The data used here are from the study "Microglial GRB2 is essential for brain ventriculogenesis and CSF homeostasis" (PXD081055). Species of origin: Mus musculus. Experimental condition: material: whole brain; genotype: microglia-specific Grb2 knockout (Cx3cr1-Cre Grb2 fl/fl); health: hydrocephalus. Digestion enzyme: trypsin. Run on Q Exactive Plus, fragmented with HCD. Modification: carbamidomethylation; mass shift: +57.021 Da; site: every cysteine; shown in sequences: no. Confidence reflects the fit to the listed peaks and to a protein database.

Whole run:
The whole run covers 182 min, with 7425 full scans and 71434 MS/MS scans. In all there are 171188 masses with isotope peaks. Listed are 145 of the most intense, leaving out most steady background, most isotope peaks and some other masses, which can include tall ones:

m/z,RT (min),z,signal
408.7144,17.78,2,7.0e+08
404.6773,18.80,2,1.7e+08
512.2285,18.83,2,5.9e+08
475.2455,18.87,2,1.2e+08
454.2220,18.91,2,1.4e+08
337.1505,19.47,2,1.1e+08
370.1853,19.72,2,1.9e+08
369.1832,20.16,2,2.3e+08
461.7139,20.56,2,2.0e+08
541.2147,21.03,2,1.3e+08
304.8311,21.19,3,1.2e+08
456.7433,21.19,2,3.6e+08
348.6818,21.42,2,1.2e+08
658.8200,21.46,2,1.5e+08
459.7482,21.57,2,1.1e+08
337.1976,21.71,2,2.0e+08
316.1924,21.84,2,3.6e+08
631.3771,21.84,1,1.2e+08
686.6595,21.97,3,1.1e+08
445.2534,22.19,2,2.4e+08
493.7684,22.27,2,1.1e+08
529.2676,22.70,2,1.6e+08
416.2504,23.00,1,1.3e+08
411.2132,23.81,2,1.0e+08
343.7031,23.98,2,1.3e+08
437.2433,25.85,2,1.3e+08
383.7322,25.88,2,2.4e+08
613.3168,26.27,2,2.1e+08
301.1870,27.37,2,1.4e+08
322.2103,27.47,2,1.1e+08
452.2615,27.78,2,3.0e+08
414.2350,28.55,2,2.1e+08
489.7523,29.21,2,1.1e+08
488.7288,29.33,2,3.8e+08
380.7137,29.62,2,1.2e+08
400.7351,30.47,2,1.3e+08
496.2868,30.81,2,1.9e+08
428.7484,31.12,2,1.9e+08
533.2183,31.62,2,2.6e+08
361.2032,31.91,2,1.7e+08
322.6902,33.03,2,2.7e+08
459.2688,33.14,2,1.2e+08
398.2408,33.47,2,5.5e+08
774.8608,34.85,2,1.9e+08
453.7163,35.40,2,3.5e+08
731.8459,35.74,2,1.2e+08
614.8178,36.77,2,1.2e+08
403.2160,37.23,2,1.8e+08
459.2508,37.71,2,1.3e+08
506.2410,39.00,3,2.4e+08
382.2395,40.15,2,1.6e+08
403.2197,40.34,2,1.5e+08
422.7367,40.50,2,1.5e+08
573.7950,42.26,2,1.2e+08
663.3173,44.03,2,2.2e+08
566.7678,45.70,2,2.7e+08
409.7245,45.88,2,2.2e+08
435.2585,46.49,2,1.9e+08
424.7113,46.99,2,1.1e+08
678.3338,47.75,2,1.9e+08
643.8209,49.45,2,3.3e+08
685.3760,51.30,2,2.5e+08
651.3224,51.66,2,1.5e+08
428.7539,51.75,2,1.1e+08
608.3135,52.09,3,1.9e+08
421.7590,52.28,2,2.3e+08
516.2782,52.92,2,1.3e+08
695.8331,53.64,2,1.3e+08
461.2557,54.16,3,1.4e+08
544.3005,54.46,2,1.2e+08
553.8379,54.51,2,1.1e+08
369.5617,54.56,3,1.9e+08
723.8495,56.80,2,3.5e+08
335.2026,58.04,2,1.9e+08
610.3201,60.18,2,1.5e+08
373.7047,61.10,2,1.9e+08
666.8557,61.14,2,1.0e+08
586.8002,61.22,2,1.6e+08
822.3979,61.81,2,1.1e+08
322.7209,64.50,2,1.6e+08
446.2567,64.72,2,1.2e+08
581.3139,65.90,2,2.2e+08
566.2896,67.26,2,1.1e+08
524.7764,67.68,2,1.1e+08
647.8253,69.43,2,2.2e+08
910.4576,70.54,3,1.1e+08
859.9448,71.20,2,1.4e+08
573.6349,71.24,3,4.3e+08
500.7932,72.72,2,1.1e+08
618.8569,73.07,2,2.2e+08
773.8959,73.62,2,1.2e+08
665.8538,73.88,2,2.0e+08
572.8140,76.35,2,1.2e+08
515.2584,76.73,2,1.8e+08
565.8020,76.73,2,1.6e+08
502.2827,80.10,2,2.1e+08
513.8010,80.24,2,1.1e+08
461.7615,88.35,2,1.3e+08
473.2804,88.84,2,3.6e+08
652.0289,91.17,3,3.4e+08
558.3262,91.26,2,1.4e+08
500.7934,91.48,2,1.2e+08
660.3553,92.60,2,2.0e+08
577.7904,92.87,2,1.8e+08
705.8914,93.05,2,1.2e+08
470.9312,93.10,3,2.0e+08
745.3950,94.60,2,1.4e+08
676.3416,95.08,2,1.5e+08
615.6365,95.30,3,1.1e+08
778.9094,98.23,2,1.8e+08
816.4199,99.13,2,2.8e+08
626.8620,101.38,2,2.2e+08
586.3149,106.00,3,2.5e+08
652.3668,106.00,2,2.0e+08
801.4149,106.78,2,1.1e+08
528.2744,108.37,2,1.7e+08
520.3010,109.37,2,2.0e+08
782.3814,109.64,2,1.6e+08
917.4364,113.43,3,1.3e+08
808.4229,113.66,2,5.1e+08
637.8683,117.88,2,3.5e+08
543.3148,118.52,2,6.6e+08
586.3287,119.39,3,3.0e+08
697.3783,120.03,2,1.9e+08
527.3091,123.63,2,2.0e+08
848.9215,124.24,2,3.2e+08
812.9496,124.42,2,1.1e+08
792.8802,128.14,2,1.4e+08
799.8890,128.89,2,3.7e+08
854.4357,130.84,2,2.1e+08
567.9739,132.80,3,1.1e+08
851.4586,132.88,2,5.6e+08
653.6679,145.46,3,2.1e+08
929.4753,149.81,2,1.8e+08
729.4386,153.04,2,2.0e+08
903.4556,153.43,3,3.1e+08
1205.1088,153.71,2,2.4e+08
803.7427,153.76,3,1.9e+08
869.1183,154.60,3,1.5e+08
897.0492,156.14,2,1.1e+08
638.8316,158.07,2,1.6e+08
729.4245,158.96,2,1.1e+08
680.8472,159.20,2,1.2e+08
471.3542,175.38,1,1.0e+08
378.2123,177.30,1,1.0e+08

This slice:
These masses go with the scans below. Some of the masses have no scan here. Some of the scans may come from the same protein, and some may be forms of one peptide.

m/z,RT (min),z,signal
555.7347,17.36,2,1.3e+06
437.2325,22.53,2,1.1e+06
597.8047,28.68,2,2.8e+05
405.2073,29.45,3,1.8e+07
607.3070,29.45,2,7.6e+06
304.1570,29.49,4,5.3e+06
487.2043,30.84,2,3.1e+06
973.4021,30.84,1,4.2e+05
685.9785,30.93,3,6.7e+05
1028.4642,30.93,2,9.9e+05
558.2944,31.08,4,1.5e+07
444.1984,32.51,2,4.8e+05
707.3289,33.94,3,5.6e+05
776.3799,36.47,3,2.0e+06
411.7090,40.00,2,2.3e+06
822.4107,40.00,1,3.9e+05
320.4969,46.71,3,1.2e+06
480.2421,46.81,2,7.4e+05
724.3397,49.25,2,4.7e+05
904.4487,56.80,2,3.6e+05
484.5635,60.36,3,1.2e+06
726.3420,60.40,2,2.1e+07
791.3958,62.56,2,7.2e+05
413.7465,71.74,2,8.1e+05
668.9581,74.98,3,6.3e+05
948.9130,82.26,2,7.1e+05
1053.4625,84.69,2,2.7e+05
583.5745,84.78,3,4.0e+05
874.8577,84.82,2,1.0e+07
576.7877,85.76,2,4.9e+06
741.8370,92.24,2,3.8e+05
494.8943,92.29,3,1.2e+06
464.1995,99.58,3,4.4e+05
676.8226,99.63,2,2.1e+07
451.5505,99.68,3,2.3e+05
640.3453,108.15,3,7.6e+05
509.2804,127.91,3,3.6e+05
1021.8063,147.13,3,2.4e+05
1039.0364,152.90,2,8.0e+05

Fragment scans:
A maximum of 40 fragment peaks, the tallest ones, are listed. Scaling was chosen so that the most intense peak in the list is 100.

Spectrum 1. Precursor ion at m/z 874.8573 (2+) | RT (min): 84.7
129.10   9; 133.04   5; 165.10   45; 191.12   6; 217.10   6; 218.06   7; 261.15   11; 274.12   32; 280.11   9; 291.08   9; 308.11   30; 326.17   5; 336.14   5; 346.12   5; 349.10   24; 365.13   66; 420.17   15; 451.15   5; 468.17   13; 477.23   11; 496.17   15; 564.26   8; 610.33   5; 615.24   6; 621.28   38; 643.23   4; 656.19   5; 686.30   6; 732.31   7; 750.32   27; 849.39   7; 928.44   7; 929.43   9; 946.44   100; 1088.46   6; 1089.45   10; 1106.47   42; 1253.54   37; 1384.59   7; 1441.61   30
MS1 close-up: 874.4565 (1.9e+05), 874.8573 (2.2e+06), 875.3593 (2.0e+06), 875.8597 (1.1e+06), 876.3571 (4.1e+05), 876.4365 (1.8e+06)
Top hit: FCGMFCPVEGSSENK, 99%
Source protein: Dihydropyrimidinase-related protein 2 (Dpysl2, A0AAQ4VMY7)
Peak annotations:
- 129.10: y1-H2O
- 133.04: Imm-C(cam)
- 218.06: int(CG)
- 261.15: y2
- 280.11: a2
- 308.11: b2
- 326.17: int(PVE)
- 336.14: int(GMF)
- 349.10: int(CGM)
- 365.13: b3
- 468.17: a4
- 477.23: y4
- 496.17: b4
- 564.26: y5
- 615.24: a5
- 621.28: y6
- 643.23: b5
- 732.31: y7-H2O
- 750.32: y7
- 849.39: y8
- 928.44: y9-H2O
- 929.43: y9-NH3
- 946.44: y9
- 1088.46: y10-H2O
- 1089.45: y10-NH3
- 1106.47: y10
- 1253.54: y11
- 1384.59: y12
- 1441.61: y13

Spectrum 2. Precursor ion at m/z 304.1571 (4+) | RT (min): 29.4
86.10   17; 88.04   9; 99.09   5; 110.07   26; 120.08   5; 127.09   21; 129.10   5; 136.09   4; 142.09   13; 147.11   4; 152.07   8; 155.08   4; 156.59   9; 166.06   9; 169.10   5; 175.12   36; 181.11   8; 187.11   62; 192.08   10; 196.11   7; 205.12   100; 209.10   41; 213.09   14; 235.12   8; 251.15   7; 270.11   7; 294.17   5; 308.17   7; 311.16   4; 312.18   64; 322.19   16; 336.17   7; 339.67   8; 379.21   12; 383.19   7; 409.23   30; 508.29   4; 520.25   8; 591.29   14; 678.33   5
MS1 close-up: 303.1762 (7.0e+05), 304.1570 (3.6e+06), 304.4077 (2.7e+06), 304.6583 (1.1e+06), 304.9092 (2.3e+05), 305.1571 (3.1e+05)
Top hit: DVAHLGPDPHR, 99%
Source protein: Dihydropyrimidinase-related protein 2 (Dpysl2, A0AAQ4VMY7)
Peak annotations:
- 86.10: Imm-L/I
- 88.04: a1
- 110.07: Imm-H
- 127.09: int(GP-CO)
- 155.08: int(GP)
- 156.59: y2++
- 175.12: y1
- 181.11: int(AH-CO)
- 187.11: a2
- 205.12: y3++
- 209.10: int(AH)
- 213.09: int(PD)
- 235.12: int(PH)
- 251.15: int(HL)
- 270.11: int(GPD)
- 294.17: y2-H2O
- 308.17: int(VAH)
- 311.16: y5++
- 312.18: y2
- 322.19: int(AHL)
- 339.67: y6++
- 379.21: int(AHLG)
- 383.19: int(LGPD)
- 409.23: y3
- 520.25: b10++
- 678.33: y6

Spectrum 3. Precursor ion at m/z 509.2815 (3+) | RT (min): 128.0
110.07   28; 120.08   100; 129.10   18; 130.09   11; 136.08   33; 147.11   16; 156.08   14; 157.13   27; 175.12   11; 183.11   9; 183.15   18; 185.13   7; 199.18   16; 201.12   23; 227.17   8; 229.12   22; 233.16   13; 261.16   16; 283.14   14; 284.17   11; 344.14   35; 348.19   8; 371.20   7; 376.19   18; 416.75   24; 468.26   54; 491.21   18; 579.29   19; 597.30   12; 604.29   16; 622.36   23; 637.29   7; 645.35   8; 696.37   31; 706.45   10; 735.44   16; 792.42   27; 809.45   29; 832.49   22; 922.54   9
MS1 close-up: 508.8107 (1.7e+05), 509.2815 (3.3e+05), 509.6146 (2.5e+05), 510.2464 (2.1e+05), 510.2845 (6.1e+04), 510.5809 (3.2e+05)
Top hit: LDDLFILVEPSHK, 99%
Source protein: Plexin-A2 (Plxna2, P70207)
Peak annotations:
- 110.07: Imm-H
- 120.08: Imm-F
- 129.10: y1-H2O
- 130.09: y1-NH3
- 147.11: y1
- 199.18: int(IL-CO)
- 201.12: a2
- 227.17: int(IL)
- 229.12: b2
- 233.16: int(LF-CO)
- 261.16: int(LF)
- 284.17: y2
- 344.14: b3
- 371.20: y3
- 376.19: int(DLF)
- 468.26: y4
- 491.21: int(DDLF)
- 579.29: y5-H2O
- 597.30: y5
- 604.29: b5
- 696.37: y6
- 792.42: y7-NH3
- 809.45: y7
- 922.54: y8

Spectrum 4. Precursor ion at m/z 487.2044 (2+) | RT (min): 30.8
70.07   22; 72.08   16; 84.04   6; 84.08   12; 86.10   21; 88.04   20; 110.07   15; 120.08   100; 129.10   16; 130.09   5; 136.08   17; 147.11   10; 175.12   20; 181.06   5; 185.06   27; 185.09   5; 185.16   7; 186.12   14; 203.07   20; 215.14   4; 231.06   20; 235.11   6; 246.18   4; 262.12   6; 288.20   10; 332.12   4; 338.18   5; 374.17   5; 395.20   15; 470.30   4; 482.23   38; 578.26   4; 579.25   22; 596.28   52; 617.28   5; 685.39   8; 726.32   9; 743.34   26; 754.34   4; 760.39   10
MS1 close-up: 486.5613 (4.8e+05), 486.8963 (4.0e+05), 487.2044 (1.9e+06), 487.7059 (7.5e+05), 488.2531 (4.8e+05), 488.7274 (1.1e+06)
Top hit: DDFNSGYR, 99%
Source protein: Eukaryotic translation initiation factor 4H (Eif4h, Q9WUK2)
Peak annotations:
- 88.04: a1
- 120.08: Imm-F
- 136.08: Imm-Y
- 175.12: y1
- 203.07: a2
- 231.06: b2
- 262.12: int(FN)
- 338.18: y2
- 395.20: y3
- 482.23: y4
- 578.26: y5-H2O
- 579.25: y5-NH3
- 596.28: y5
- 726.32: y6-NH3
- 743.34: y6

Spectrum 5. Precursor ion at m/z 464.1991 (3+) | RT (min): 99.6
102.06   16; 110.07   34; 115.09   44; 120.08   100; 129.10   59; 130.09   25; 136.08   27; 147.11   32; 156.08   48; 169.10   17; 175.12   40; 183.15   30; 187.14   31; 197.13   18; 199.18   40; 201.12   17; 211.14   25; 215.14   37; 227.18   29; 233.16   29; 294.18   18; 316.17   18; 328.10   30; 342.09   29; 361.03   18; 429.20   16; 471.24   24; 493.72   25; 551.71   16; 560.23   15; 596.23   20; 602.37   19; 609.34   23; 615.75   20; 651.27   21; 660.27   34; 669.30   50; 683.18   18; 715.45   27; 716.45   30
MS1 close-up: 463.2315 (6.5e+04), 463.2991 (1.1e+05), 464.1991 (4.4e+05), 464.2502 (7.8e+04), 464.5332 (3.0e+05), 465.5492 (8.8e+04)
Top hit: AAEDEEVPAFFK with a calcium ion in place of two protons (+37.947 Da) (unlocalised), 90%
Source protein: Dihydropyrimidinase-related protein 2 (Dpysl2, A0AAQ4VMY7)
Peak annotations:
- 102.06: Imm-E
- 115.09: a2
- 120.08: Imm-F
- 129.10: y1-H2O
- 130.09: y1-NH3
- 147.11: y1
- 294.18: y2
- 316.17: int(PAF)
- 429.20: y7-H2O++
- 493.72: y8-H2O++
- 560.23: y9++
- 609.34: y5
- 615.75: y10-H2O++
- 651.27: y11-H2O++
- 660.27: y11++
- 683.18: b6

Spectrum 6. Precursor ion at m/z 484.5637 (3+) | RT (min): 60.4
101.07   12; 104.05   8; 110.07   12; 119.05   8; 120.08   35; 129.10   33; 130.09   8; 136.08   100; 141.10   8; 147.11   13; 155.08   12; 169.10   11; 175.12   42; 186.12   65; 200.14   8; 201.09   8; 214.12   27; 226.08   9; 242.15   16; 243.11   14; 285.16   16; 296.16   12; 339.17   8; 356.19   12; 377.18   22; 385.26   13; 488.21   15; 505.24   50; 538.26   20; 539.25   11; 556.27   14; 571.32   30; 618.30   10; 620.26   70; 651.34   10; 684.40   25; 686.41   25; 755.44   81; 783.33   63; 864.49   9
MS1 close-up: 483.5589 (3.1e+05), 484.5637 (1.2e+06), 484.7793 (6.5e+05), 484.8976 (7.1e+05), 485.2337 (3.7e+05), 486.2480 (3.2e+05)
Top hit: EALQNIYDQSDR, 99%
Source protein: Dihydropyrimidinase-related protein 2 (Dpysl2, A0AAQ4VMY7)
Peak annotations:
- 101.07: Imm-Q
- 136.08: Imm-Y
- 175.12: y1
- 201.09: b2
- 242.15: int(LQ)
- 243.11: int(QN)
- 296.16: b3-H2O
- 356.19: int(LQN)
- 377.18: y3
- 488.21: y4-NH3
- 505.24: y4
- 538.26: b5-H2O
- 539.25: b5-NH3
- 556.27: b5
- 620.26: y5
- 651.34: b6-H2O
- 783.33: y6

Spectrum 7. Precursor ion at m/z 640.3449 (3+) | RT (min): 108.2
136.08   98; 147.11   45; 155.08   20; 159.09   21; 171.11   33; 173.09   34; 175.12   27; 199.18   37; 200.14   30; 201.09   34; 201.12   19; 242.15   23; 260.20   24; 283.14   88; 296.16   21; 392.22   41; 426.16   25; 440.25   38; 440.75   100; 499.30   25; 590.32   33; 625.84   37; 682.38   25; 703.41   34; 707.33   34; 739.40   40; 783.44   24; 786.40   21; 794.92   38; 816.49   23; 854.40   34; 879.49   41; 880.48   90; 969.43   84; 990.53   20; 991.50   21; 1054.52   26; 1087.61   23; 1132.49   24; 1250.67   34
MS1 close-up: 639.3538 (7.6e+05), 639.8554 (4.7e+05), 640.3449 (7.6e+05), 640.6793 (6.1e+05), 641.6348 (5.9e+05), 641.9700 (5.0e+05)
Compared with scan 6, the neutral mass is about 467.34 Da heavier. Recurring here: that scan's b2. Shifted by that mass: that scan's y5 to 1087.61 (y9 here), y6 to 1250.67 (y10 here).
Top hit: EALQNIYDQSDRLLIK, 90%
Source protein: Dihydropyrimidinase-related protein 2 (Dpysl2, A0AAQ4VMY7)
Peak annotations:
- 136.08: Imm-Y
- 147.11: y1
- 173.09: a2
- 201.09: b2
- 260.20: y2
- 296.16: b3-H2O
- 625.84: y10++
- 682.38: y11++
- 739.40: y12++
- 794.92: y13-NH3++
- 1087.61: y9
- 1250.67: y10

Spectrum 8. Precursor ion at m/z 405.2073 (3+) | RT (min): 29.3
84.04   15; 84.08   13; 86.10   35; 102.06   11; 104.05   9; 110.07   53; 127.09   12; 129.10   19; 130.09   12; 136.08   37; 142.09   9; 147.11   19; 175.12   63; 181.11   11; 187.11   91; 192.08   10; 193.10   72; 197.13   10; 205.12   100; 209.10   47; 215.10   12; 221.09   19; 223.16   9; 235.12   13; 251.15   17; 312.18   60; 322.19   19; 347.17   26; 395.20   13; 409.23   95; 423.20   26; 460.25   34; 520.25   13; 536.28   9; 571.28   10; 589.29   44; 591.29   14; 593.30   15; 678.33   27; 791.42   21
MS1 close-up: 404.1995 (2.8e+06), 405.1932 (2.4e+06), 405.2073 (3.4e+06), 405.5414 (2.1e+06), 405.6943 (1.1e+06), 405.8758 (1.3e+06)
Same neutral mass as scan 2, at another charge and at about the same time. The peaks in common include scan 2's b10++, y1, y2, y3, y3++ and y6.
Top hit: DVAHLGPDPHR, 99%
Source protein: Dihydropyrimidinase-related protein 2 (Dpysl2, A0AAQ4VMY7)
Peak annotations:
- 86.10: Imm-L/I
- 110.07: Imm-H
- 175.12: y1
- 181.11: int(AH-CO)
- 187.11: a2
- 205.12: y3++
- 209.10: int(AH)
- 215.10: b2
- 223.16: int(HL-CO)
- 235.12: int(PH)
- 251.15: int(HL)
- 312.18: y2
- 322.19: int(AHL)
- 395.20: a4
- 409.23: y3
- 423.20: b4
- 520.25: b10++
- 536.28: b5
- 593.30: b6
- 678.33: y6
- 791.42: y7

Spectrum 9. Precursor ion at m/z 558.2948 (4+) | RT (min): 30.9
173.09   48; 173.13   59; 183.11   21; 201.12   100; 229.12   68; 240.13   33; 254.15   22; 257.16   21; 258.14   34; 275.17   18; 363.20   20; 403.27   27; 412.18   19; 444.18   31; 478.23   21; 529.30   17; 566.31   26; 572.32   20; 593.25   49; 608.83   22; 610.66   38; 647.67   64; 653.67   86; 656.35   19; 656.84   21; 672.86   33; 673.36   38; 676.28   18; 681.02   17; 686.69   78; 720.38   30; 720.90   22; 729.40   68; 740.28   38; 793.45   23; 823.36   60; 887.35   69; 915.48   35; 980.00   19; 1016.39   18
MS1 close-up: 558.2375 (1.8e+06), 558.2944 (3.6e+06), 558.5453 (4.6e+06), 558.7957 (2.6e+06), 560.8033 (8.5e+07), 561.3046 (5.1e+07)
Top hit: unknown
Seems to contain ions of: VEFM(ox)DDTSR (2+, m/z 558.24): b2 229.12, y3 363.20, y4 478.23, y5 593.25, y6 740.28, y7 887.35

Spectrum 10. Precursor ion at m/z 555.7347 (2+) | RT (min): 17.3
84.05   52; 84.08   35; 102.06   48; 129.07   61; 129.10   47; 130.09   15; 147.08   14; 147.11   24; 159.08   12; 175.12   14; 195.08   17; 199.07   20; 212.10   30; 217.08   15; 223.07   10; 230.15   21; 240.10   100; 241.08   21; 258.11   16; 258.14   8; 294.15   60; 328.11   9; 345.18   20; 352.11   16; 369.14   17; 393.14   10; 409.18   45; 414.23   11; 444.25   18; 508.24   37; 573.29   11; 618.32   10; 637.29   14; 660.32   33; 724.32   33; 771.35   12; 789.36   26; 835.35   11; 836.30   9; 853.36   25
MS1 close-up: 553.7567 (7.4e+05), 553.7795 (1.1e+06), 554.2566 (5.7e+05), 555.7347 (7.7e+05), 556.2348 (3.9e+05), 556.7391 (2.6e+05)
Top hit: EQESEVDM(ox)K, 99%
Source protein: NADH dehydrogenase [ubiquinone] iron-sulfur protein 8, mitochondrial (Ndufs8, Q8K3J1)
Peak annotations:
- 84.05: Imm-E-H2O
- 84.08: Imm-K-NH3
- 102.06: a1
- 129.10: y1-H2O
- 130.09: y1-NH3
- 147.11: y1
- 199.07: int(ES-H2O)
- 217.08: int(ES)
- 230.15: y2-CH4SO
- 240.10: b2-H2O
- 241.08: b2-NH3
- 258.11: b2
- 294.15: y2
- 345.18: y3-CH4SO
- 369.14: b3-H2O
- 409.18: y3
- 444.25: y4-CH4SO
- 508.24: y4
- 573.29: y5-CH4SO
- 637.29: y5
- 660.32: y6-CH4SO
- 724.32: y6
- 789.36: y7-CH4SO
- 835.35: y7-H2O
- 853.36: y7

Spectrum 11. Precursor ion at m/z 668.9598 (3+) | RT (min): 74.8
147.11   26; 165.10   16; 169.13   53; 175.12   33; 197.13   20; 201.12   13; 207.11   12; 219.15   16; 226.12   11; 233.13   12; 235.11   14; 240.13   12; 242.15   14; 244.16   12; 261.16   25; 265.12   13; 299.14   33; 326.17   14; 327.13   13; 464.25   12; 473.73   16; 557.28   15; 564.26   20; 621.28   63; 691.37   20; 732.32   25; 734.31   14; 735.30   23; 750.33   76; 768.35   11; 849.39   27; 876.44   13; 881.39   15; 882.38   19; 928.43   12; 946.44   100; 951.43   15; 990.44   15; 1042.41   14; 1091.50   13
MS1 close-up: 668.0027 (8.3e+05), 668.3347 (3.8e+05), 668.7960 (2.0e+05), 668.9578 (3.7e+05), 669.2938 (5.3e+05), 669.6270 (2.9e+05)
Against scan 1, this peptide measures about 256.16 Da heavier. Shared peaks include that scan's y2, y7, y8 and y9. Moved by the same mass: that scan's b2 to 564.26 (b4 here), b3 to 621.28 (b5 here).
Top hit: QKFCGMFCPVEGSSENK, 90%
Source protein: Dihydropyrimidinase-related protein 2 (Dpysl2, A0AAQ4VMY7)
Peak annotations:
- 147.11: y1
- 169.13: int(PV-CO)
- 197.13: int(PV)
- 240.13: b2-NH3
- 261.16: y2
- 326.17: int(PVE)
- 473.73: y9++
- 564.26: b4
- 621.28: b5
- 732.32: y7-H2O
- 734.31: b6-H2O
- 735.30: b6-NH3
- 750.33: y7
- 849.39: y8
- 946.44: y9

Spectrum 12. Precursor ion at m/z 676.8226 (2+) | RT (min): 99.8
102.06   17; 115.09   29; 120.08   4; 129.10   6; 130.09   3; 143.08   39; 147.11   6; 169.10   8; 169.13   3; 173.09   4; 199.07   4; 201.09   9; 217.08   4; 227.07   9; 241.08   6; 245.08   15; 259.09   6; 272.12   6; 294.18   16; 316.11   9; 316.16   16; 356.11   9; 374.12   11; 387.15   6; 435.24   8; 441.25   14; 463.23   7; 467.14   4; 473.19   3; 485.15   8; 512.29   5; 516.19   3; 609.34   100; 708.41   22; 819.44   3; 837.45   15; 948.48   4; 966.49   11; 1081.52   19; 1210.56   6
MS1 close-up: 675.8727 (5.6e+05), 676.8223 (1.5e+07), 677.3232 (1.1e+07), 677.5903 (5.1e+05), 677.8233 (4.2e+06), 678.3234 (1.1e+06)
Compared with scan 5, the neutral mass is about 37.94 Da lighter. Shared peaks include that scan's y1, y2 and y5.
Top hit: AAEDEEVPAFFK, 99%
Source protein: Dihydropyrimidinase-related protein 2 (Dpysl2, A0AAQ4VMY7)
Peak annotations:
- 102.06: Imm-E
- 115.09: a2
- 120.08: Imm-F
- 129.10: y1-H2O
- 130.09: y1-NH3
- 143.08: b2
- 147.11: y1
- 169.10: int(PA)
- 173.09: int(AE-CO)
- 201.09: int(AE)
- 217.08: int(ED-CO)
- 227.07: int(ED-H2O)
- 241.08: int(EE-H2O)
- 245.08: int(ED)
- 259.09: int(EE)
- 272.12: b3
- 294.18: y2
- 316.11: int(AED)
- 316.16: int(PAF)
- 356.11: int(EDE-H2O)
- 374.12: int(EDE)
- 387.15: b4
- 441.25: y3
- 463.23: int(PAFF)
- 473.19: int(DEEV)
- 512.29: y4
- 516.19: b5
- 609.34: y5
- 708.41: y6
- 819.44: y7-H2O
- 837.45: y7
- 948.48: y8-H2O
- 966.49: y8
- 1081.52: y9
- 1210.56: y10

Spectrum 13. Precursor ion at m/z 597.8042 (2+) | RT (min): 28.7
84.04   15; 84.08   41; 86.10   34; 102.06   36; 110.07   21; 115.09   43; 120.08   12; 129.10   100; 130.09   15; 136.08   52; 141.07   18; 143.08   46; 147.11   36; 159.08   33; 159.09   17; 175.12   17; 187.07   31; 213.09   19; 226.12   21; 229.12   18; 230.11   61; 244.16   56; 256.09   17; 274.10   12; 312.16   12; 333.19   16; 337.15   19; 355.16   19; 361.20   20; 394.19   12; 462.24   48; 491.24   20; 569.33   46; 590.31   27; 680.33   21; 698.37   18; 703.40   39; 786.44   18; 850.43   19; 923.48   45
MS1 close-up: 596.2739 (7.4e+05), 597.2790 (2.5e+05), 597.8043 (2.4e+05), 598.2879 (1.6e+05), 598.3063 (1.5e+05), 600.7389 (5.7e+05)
Top hit: AAEPQEPVEPK, 99%
Source protein: G/T mismatch-specific thymine DNA glycosylase (Tdg, P56581)
Peak annotations:
- 84.04: Imm-E-H2O
- 84.08: Imm-K-NH3
- 102.06: Imm-E
- 115.09: a2
- 129.10: y1-H2O
- 130.09: y1-NH3
- 143.08: b2
- 147.11: y1
- 244.16: y2
- 337.15: int(EPQ-H2O)
- 355.16: int(EPQ)
- 462.24: y8++
- 569.33: y5
- 680.33: int(PQEPVE)
- 698.37: y6
- 923.48: y8
Further peaks fit a co-eluting peptide: GESAM(ox)LVENTK (2+, m/z 597.79): b2 187.07, b3 274.10, y4 491.24, y5 590.31, y6 703.40, y7 850.43

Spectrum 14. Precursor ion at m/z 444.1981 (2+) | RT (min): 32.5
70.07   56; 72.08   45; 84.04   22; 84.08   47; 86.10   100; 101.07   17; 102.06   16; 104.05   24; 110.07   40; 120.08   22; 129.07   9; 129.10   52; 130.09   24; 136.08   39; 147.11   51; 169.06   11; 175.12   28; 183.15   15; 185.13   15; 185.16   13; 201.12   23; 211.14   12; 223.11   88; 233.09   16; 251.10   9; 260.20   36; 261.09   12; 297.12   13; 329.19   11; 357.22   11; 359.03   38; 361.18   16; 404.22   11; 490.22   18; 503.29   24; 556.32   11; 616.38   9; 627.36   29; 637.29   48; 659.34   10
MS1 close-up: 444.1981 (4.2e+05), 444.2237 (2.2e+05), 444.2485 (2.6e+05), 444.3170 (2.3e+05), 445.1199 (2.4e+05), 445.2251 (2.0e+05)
Top hit: SYFEGER, 95%
Source protein: Protein kinase C-binding protein NELL2 (Nell2, Q61220)
Peak annotations:
- 84.04: Imm-E-H2O
- 102.06: Imm-E
- 120.08: Imm-F
- 136.08: Imm-Y
- 175.12: y1
- 223.11: a2
- 251.10: b2
- 361.18: y3
- 490.22: y4
- 637.29: y5

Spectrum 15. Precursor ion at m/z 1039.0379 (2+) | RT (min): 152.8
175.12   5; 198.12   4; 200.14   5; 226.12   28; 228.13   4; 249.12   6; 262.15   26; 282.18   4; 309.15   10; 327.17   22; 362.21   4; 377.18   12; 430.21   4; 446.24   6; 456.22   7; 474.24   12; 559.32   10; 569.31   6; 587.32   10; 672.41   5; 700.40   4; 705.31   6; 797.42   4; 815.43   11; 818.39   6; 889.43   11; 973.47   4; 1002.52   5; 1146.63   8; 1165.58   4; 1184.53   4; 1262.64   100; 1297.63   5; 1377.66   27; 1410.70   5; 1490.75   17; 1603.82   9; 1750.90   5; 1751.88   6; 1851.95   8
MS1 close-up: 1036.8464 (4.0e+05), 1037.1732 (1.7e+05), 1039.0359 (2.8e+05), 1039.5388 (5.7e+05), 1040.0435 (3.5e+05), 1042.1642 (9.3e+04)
Top hit: PQTFLLDPYIALNVDDSR, 99%
Source protein: Protein kinase C epsilon type (Prkce, P16054)
Peak annotations:
- 175.12: y1
- 198.12: a2
- 200.14: int(LN-CO)
- 226.12: b2
- 228.13: int(LN)
- 249.12: int(TF)
- 262.15: y2
- 309.15: b3-H2O
- 327.17: b3
- 362.21: int(TFL)
- 377.18: y3
- 446.24: a4
- 456.22: b4-H2O
- 474.24: b4
- 559.32: a5
- 569.31: b5-H2O
- 587.32: b5
- 700.40: b6
- 705.31: y6
- 797.42: b7-H2O
- 815.43: b7
- 889.43: y8
- 1002.52: y9
- 1165.58: y10
- 1262.64: y11
- 1377.66: y12
- 1490.75: y13
- 1603.82: y14
- 1750.90: y15
- 1851.95: y16

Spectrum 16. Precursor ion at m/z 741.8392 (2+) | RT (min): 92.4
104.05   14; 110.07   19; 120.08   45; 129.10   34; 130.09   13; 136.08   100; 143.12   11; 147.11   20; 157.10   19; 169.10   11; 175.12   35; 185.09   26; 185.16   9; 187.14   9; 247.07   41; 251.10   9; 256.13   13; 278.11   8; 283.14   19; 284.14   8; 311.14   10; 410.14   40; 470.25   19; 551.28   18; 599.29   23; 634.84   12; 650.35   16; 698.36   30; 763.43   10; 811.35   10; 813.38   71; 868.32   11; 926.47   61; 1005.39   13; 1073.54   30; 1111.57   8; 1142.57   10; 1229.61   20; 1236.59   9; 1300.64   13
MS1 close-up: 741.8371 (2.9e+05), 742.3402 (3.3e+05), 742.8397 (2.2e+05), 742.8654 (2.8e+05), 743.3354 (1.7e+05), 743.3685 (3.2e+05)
Top hit: MDYFLDVESAHR, 99%
Source protein: Phosphatase and actin regulator 1 (Phactr1, Q2M3X8)
Peak annotations:
- 104.05: Imm-M
- 110.07: Imm-H
- 120.08: Imm-F
- 136.08: Imm-Y
- 175.12: y1
- 247.07: b2
- 283.14: int(YF-CO)
- 311.14: int(YF)
- 410.14: b3
- 470.25: y4
- 599.29: y5
- 698.36: y6
- 813.38: y7
- 926.47: y8
- 1073.54: y9
- 1236.59: y10

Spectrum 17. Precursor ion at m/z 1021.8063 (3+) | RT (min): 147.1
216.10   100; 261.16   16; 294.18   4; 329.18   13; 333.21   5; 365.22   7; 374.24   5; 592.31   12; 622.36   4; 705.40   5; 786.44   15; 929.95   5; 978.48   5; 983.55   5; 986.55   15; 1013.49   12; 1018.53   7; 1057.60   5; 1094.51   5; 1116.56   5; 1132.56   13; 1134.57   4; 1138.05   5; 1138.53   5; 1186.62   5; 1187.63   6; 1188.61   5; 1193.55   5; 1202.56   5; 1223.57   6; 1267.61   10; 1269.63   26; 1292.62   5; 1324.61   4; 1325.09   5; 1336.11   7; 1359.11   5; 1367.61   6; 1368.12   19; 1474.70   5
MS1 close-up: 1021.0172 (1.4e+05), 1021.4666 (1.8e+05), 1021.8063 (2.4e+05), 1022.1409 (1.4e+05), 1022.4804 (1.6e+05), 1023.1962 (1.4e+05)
Top hit: TNISDEESEQATEM(ox)LVHNAQNLMQSVK isolated at M+1, 45%; alternatively TNISDEESEQ(deam)ATEM(ox)LVHNAQNLMQSVK, 40%
Either deamidation, or the instrument picked a heavier isotope.
Source protein: Vinculin (Vcl, Q64727)
Peak annotations for the first candidate:
- 216.10: b2
- 329.18: b3
- 333.21: y3
- 592.31: y5
- 705.40: y6
- 929.95: y16++
- 1018.53: y9
- 1132.56: y10
- 1193.55: y21-NH3++
- 1269.63: y11
- 1359.11: y24-NH3++
- 1367.61: y24++

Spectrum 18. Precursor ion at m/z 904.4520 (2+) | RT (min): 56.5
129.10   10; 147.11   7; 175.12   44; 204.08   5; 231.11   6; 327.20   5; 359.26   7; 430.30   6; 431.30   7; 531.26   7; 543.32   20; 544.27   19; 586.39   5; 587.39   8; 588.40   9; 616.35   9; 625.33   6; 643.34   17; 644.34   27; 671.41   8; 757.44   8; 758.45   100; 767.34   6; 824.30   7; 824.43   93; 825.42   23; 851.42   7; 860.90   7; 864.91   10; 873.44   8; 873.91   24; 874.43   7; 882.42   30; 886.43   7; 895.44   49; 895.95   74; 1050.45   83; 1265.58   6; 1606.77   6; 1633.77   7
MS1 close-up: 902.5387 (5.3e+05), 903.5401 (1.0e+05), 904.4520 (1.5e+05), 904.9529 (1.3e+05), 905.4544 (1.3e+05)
Top hit: VMLGETNPADSKPGTIR plus a sodium ion in place of a proton (+21.982 Da), site not determined, 40%
Source protein: Nucleoside diphosphate kinase (Nme1nme2, E9PZF0) (or a close relative), if the peptide is right
Peak annotations:
- 175.12: y1
- 231.11: b2
- 543.32: y5
- 758.45: y7
- 767.34: b7
- 895.44: precursor-H2O++
- 895.95: precursor-NH3++
- 1050.45: b10
- 1265.58: b12
- 1633.77: b16

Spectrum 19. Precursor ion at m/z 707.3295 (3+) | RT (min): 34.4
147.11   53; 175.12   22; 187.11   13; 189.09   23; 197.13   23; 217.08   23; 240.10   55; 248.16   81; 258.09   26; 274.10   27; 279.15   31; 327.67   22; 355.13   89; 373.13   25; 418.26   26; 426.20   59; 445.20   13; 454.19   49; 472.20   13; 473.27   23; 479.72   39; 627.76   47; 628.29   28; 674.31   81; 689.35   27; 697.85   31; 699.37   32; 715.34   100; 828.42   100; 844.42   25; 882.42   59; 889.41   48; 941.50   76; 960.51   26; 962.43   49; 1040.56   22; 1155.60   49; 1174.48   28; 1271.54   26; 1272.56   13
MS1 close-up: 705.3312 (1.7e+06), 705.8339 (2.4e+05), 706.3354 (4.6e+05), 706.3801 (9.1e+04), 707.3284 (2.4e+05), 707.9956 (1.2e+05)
Top hit: VPCSTSYHSSGLHSSDGITK, 90%
Source protein: Phosphatase and actin regulator 1 (Phactr1, Q2M3X8)
Peak annotations:
- 147.11: y1
- 197.13: b2
- 248.16: y2
- 418.26: y4
- 674.31: y19+++
- 689.35: y7-H2O
- 844.42: y8
- 882.42: y17++
- 962.43: y18++

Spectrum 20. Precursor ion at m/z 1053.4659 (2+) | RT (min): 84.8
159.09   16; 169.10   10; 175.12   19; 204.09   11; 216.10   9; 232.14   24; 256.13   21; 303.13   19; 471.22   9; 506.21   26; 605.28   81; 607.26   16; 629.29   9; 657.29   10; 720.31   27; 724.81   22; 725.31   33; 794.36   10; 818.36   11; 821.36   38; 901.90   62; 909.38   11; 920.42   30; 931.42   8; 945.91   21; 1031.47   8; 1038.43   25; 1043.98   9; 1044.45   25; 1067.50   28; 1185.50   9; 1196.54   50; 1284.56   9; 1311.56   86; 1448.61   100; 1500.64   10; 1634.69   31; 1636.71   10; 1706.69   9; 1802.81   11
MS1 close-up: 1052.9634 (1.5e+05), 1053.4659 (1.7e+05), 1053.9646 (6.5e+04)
Top hit: TNSPAWHDEFVTDVCNGR isolated at M+1, 99%
Source protein: Protein kinase C epsilon type (Prkce, P16054)
Peak annotations:
- 159.09: Imm-W
- 169.10: int(PA)
- 175.12: y1
- 216.10: b2
- 232.14: y2
- 256.13: int(SPA)
- 303.13: b3
- 471.22: b5
- 506.21: y4
- 605.28: y5
- 607.26: int(PAWHD)
- 657.29: b6
- 720.31: y6
- 724.81: y12++
- 725.31: y12++ isotope
- 794.36: b7
- 821.36: y7
- 901.90: y15++
- 909.38: b8
- 920.42: y8
- 1038.43: b9
- 1044.45: precursor-NH3++
- 1067.50: y9
- 1185.50: b10
- 1196.54: y10
- 1284.56: b11
- 1311.56: y11
- 1448.61: y12
- 1500.64: b13
- 1634.69: y13
- 1802.81: y15

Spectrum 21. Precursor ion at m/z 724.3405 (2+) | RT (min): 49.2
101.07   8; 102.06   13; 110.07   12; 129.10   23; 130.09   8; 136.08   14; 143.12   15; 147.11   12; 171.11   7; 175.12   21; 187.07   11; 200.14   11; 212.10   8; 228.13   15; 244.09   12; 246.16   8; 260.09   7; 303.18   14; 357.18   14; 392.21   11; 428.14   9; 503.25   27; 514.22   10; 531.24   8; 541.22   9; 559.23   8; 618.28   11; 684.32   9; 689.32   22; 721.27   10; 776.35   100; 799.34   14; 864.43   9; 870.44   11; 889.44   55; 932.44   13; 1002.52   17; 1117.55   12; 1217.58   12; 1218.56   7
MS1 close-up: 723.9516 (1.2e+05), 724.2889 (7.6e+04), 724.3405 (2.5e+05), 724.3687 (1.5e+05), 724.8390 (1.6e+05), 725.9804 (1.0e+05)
Top hit: ADGSDLISADAEQR, 90%
Source protein: PEX5-related protein (Pex5l, Q8C437)
Peak annotations:
- 101.07: Imm-Q
- 102.06: Imm-E
- 175.12: y1
- 187.07: b2
- 244.09: b3
- 260.09: int(DGS)
- 303.18: y2
- 428.14: b5-H2O
- 503.25: y4
- 531.24: a6
- 541.22: b6-H2O
- 559.23: b6
- 618.28: y5
- 689.32: y6
- 776.35: y7
- 889.44: y8
- 1002.52: y9
- 1117.55: y10

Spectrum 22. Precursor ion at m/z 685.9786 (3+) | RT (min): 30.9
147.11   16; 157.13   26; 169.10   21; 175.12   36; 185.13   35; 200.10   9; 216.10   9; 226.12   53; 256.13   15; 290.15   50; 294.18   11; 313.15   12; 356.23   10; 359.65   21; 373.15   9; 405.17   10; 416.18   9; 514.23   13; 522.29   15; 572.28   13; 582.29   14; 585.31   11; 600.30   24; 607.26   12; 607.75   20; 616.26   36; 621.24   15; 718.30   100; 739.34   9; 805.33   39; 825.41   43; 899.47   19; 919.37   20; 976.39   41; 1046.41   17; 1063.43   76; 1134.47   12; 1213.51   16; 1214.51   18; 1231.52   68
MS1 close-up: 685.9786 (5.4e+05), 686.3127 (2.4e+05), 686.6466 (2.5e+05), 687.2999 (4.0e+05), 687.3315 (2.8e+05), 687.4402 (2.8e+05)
Top hit: LAAGAESPQPASGNSPSEDDR, 99%
Source protein: Protein kinase C epsilon type (Prkce, P16054)
Peak annotations:
- 157.13: a2
- 169.10: int(PA)
- 175.12: y1
- 185.13: b2
- 200.10: int(AAG)
- 216.10: int(ASG)
- 226.12: int(PQ)
- 256.13: int(PAS)
- 290.15: y2
- 313.15: int(SPQ)
- 359.65: y6++
- 405.17: y3
- 514.23: int(PASGNS)
- 582.29: b7-H2O
- 600.30: b7
- 607.26: y12-H2O++
- 607.75: y12-NH3++
- 616.26: y12++
- 621.24: y5
- 718.30: y6
- 805.33: y7
- 825.41: b9
- 919.37: y8
- 976.39: y9
- 1046.41: y10-NH3
- 1063.43: y10
- 1134.47: y11
- 1213.51: y12-H2O
- 1214.51: y12-H2O isotope
- 1231.52: y12

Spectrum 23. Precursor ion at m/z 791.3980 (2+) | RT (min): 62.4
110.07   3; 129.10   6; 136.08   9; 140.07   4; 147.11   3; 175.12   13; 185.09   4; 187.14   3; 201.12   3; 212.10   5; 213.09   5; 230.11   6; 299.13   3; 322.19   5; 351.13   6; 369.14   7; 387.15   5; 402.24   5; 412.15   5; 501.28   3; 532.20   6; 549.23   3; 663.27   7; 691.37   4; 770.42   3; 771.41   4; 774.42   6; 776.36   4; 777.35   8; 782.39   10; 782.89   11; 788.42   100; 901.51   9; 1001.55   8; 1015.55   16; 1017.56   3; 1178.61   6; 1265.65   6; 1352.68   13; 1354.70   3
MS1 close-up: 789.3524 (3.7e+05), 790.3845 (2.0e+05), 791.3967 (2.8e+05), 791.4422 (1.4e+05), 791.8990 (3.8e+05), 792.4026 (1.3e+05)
Top hit: QTSSYNIPASASISR, 99%
Source protein: Plexin-A2 (Plxna2, P70207)
Peak annotations:
- 136.08: Imm-Y
- 175.12: y1
- 201.12: int(SI)
- 212.10: b2-H2O
- 213.09: b2-NH3
- 230.11: b2
- 299.13: b3-H2O
- 387.15: b4-NH3
- 549.23: b5-H2O
- 663.27: b6-H2O
- 691.37: y7
- 770.42: y8-H2O
- 771.41: y8-NH3
- 776.36: b7-H2O
- 777.35: b7-NH3
- 782.39: precursor-H2O++
- 782.89: precursor-NH3++
- 788.42: y8
- 901.51: y9
- 1015.55: y10
- 1178.61: y11
- 1265.65: y12
- 1352.68: y13

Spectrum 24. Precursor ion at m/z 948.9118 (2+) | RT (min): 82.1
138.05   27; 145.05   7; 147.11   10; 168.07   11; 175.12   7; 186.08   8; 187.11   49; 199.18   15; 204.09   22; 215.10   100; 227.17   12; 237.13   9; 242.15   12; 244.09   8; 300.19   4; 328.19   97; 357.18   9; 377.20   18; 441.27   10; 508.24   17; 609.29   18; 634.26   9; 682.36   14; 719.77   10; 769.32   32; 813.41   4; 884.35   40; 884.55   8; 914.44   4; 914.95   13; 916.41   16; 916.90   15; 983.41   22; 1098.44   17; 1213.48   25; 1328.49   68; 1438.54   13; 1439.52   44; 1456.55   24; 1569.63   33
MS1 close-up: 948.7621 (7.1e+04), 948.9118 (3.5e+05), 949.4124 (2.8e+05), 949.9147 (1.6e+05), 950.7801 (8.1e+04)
Top hit: DVILQDDDVDCTMTEK, 99%
Source protein: Protein kinase C epsilon type (Prkce, P16054)
Peak annotations:
- 147.11: y1
- 187.11: a2
- 199.18: int(IL-CO)
- 215.10: b2
- 227.17: int(IL)
- 242.15: int(LQ)
- 244.09: int(QD)
- 300.19: a3
- 328.19: b3
- 357.18: int(LQD)
- 377.20: y3
- 441.27: b4
- 508.24: y4
- 609.29: y5
- 719.77: y12-H2O++
- 769.32: y6
- 884.35: y7
- 983.41: y8
- 1098.44: y9
- 1213.48: y10
- 1328.49: y11
- 1438.54: y12-H2O
- 1439.52: y12-NH3
- 1456.55: y12
- 1569.63: y13

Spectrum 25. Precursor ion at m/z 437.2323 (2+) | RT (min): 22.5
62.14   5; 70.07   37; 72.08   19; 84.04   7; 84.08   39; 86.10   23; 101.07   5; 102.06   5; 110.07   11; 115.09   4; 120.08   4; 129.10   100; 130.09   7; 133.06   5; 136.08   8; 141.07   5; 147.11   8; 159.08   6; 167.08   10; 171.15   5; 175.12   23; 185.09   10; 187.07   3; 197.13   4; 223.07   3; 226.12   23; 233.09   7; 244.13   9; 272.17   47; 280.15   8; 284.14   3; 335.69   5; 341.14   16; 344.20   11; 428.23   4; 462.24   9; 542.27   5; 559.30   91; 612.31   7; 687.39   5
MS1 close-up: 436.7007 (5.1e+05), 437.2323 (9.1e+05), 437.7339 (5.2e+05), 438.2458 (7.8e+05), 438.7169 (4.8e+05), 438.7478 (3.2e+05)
Top hit: ADKPWTR, 90%
Source protein: Phosphatase and actin regulator 1 (Phactr1, Q2M3X8) (or a close relative)
Peak annotations:
- 70.07: Imm-P
- 84.08: Imm-K-NH3
- 159.08: a2
- 175.12: y1
- 187.07: b2
- 280.15: y4++
- 335.69: y5-NH3++
- 344.20: y5++
- 428.23: precursor-H2O++
- 462.24: y3
- 542.27: y4-NH3
- 559.30: y4
- 687.39: y5

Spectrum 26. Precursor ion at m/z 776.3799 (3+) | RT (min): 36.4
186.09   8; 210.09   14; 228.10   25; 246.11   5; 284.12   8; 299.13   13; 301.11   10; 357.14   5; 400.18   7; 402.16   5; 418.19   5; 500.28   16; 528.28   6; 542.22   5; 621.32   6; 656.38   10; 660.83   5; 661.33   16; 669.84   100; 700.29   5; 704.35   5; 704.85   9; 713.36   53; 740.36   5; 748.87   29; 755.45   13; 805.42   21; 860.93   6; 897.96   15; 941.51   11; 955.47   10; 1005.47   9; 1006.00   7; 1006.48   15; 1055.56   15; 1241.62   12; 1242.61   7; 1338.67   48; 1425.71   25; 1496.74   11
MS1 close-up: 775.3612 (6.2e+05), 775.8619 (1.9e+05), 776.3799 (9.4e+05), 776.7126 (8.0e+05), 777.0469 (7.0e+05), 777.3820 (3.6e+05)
Top hit: ASSATDGQLASPGENGEVRPGQAK, 99%
Source protein: Protein kinase C epsilon type (Prkce, P16054)
Peak annotations:
- 186.09: int(GQ)
- 228.10: b3-H2O
- 246.11: b3
- 284.12: int(PGE)
- 299.13: b4-H2O
- 301.11: int(DGQ)
- 400.18: b5-H2O
- 402.16: int(TDGQ)
- 418.19: b5
- 500.28: y5
- 528.28: y10++
- 621.32: y12++
- 656.38: y6
- 660.83: y13-H2O++
- 661.33: y13-NH3++
- 669.84: y13++
- 700.29: b8-H2O
- 704.35: y14-H2O++
- 704.85: y14-NH3++
- 713.36: y14++
- 740.36: y15-NH3++
- 748.87: y15++
- 755.45: y7
- 805.42: y16++
- 860.93: y17-NH3++
- 897.96: y18++
- 941.51: y9
- 955.47: y19++
- 1055.56: y10
- 1241.62: y12
- 1338.67: y13
- 1425.71: y14
- 1496.74: y15

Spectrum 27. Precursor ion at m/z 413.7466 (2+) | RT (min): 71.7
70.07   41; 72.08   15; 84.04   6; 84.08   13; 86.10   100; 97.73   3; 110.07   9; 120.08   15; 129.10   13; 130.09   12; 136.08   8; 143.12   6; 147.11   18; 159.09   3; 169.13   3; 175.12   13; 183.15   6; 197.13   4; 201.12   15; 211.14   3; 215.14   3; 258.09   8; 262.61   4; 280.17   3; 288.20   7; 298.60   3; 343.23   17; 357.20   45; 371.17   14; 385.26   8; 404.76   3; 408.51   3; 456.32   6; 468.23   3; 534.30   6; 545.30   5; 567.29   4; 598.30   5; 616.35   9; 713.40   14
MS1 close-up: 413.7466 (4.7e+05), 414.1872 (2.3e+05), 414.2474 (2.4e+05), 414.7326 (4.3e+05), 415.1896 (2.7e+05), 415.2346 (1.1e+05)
Top hit: LPCLPVK, 99%
Source protein: Phosphatase and actin regulator 1 (Phactr1, Q2M3X8)
Peak annotations:
- 70.07: Imm-P
- 72.08: Imm-V
- 84.08: Imm-K-NH3
- 86.10: Imm-L/I
- 129.10: y1-H2O
- 130.09: y1-NH3
- 147.11: y1
- 169.13: int(PV-CO)
- 183.15: a2
- 197.13: int(PV)
- 211.14: b2
- 258.09: int(PC)
- 343.23: y3
- 357.20: y6++
- 371.17: b3
- 456.32: y4
- 468.23: int(PCLP)
- 567.29: int(PCLPV)
- 616.35: y5
- 713.40: y6

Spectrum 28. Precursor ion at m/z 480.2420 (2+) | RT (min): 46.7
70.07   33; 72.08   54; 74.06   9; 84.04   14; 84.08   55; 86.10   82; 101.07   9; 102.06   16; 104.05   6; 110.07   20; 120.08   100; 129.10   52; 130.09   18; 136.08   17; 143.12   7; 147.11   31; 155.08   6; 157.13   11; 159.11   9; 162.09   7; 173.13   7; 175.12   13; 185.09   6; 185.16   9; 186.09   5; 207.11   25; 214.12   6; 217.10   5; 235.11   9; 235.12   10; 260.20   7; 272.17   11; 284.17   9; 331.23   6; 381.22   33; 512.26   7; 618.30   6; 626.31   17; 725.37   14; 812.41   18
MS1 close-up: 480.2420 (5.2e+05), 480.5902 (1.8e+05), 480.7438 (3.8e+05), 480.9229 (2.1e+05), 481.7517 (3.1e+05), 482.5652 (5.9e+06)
Top hit: FSVNMPHK, 99%
Source protein: Protein kinase C epsilon type (Prkce, P16054)
Peak annotations:
- 70.07: Imm-P
- 72.08: Imm-V
- 84.08: Imm-K-NH3
- 104.05: Imm-M
- 110.07: Imm-H
- 120.08: Imm-F
- 129.10: y1-H2O
- 130.09: y1-NH3
- 147.11: y1
- 207.11: a2
- 214.12: int(VN)
- 217.10: b2-H2O
- 235.11: b2
- 235.12: int(PH)
- 284.17: y2
- 381.22: y3
- 512.26: y4
- 626.31: y5
- 725.37: y6
- 812.41: y7

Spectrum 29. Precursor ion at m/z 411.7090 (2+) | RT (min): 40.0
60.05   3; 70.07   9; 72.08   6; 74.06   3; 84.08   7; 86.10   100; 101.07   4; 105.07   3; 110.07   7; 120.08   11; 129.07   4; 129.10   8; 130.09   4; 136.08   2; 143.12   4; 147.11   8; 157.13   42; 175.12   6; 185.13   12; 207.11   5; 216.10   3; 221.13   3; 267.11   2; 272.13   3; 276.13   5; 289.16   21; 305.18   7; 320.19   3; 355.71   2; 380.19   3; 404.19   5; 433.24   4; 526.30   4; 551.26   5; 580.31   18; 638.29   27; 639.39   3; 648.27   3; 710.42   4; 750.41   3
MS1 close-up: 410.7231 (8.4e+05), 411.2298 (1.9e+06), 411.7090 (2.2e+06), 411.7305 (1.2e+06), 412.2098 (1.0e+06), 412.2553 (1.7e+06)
Top hit: ALSFDNR, 99%
Source protein: Protein kinase C epsilon type (Prkce, P16054)
Peak annotations:
- 60.05: Imm-S
- 86.10: Imm-L/I
- 120.08: Imm-F
- 157.13: a2
- 175.12: y1
- 185.13: b2
- 272.13: y2-NH3
- 276.13: y4++
- 289.16: y2
- 404.19: y3
- 551.26: y4
- 638.29: y5

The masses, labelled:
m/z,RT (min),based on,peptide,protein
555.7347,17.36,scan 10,EQESEVDM(ox)K,Ndufs8
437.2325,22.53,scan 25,ADKPWTR,Phactr1 (or a close relative)
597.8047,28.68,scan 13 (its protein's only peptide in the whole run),AAEPQEPVEPK,Tdg (rests on one peptide)
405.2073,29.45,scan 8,DVAHLGPDPHR,Dpysl2
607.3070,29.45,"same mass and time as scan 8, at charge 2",DVAHLGPDPHR,Dpysl2
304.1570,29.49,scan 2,DVAHLGPDPHR,Dpysl2
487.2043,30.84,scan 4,DDFNSGYR,Eif4h
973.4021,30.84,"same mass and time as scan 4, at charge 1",DDFNSGYR,Eif4h
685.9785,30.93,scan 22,LAAGAESPQPASGNSPSEDDR,Prkce
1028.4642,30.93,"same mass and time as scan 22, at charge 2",LAAGAESPQPASGNSPSEDDR,Prkce
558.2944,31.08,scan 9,not assigned,-
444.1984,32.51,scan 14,SYFEGER,Nell2
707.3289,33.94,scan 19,VPCSTSYHSSGLHSSDGITK,Phactr1
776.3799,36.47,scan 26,ASSATDGQLASPGENGEVRPGQAK,Prkce
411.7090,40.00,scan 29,ALSFDNR,Prkce
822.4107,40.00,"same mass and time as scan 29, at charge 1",ALSFDNR,Prkce
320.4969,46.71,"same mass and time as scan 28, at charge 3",FSVNMPHK,Prkce
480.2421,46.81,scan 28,FSVNMPHK,Prkce
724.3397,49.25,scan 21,ADGSDLISADAEQR,Pex5l
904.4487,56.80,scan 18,VMLGETNPADSKPGTIR with a sodium ion in place of a proton (+21.982 Da) (unlocalised) (only a guess),"Nme1nme2 (or a close relative), if the peptide is right"
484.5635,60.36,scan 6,EALQNIYDQSDR,Dpysl2
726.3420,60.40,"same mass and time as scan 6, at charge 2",EALQNIYDQSDR,Dpysl2
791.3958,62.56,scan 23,QTSSYNIPASASISR,Plxna2
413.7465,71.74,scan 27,LPCLPVK,Phactr1
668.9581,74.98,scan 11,QKFCGMFCPVEGSSENK,Dpysl2
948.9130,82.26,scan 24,DVILQDDDVDCTMTEK,Prkce
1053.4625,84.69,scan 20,TNSPAWHDEFVTDVCNGR isolated at M+1,Prkce
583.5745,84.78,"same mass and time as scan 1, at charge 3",FCGMFCPVEGSSENK,Dpysl2
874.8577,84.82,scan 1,FCGMFCPVEGSSENK,Dpysl2
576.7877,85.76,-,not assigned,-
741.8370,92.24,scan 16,MDYFLDVESAHR,Phactr1
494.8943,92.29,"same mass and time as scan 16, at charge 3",MDYFLDVESAHR,Phactr1
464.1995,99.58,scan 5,AAEDEEVPAFFK with a calcium ion in place of two protons (+37.947 Da); the site is not settled,Dpysl2
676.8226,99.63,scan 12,AAEDEEVPAFFK,Dpysl2
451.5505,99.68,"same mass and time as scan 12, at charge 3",AAEDEEVPAFFK,Dpysl2
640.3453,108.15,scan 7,EALQNIYDQSDRLLIK,Dpysl2
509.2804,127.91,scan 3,LDDLFILVEPSHK,Plxna2
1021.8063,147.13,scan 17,TNISDEESEQATEM(ox)LVHNAQNLMQSVK isolated at M+1 (uncertain),Vcl
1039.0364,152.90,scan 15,PQTFLLDPYIALNVDDSR,Prkce

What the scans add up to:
- Scans 1, 2, 5, 6, 7, 8, 11 and 12: 6 peptides of Dihydropyrimidinase-related protein 2 (Dpysl2, A0AAQ4VMY7). These scans cover residues 10-21, 32-48, 70-80 and 106-121 of its 673 residues.
- Scans 3 and 23: 2 peptides of Plexin-A2 (Plxna2, P70207). These scans cover residues 142-154 and 1601-1615 of its 1894 residues.
- Scans 15, 20, 22, 24, 26, 28 and 29: 7 peptides of Protein kinase C epsilon type (Prkce, P16054). These scans cover residues 33-50, 60-77, 237-244, 323-343, 366-372, 378-401 and 442-457 of its 737 residues.
- Scans 16, 19, 25 and 27: 4 peptides of Phosphatase and actin regulator 1 (Phactr1, Q2M3X8). These scans cover residues 6-17, 229-235, 334-353 and 538-544 of its 580 residues. 1 of the peptides could also come from a close relative.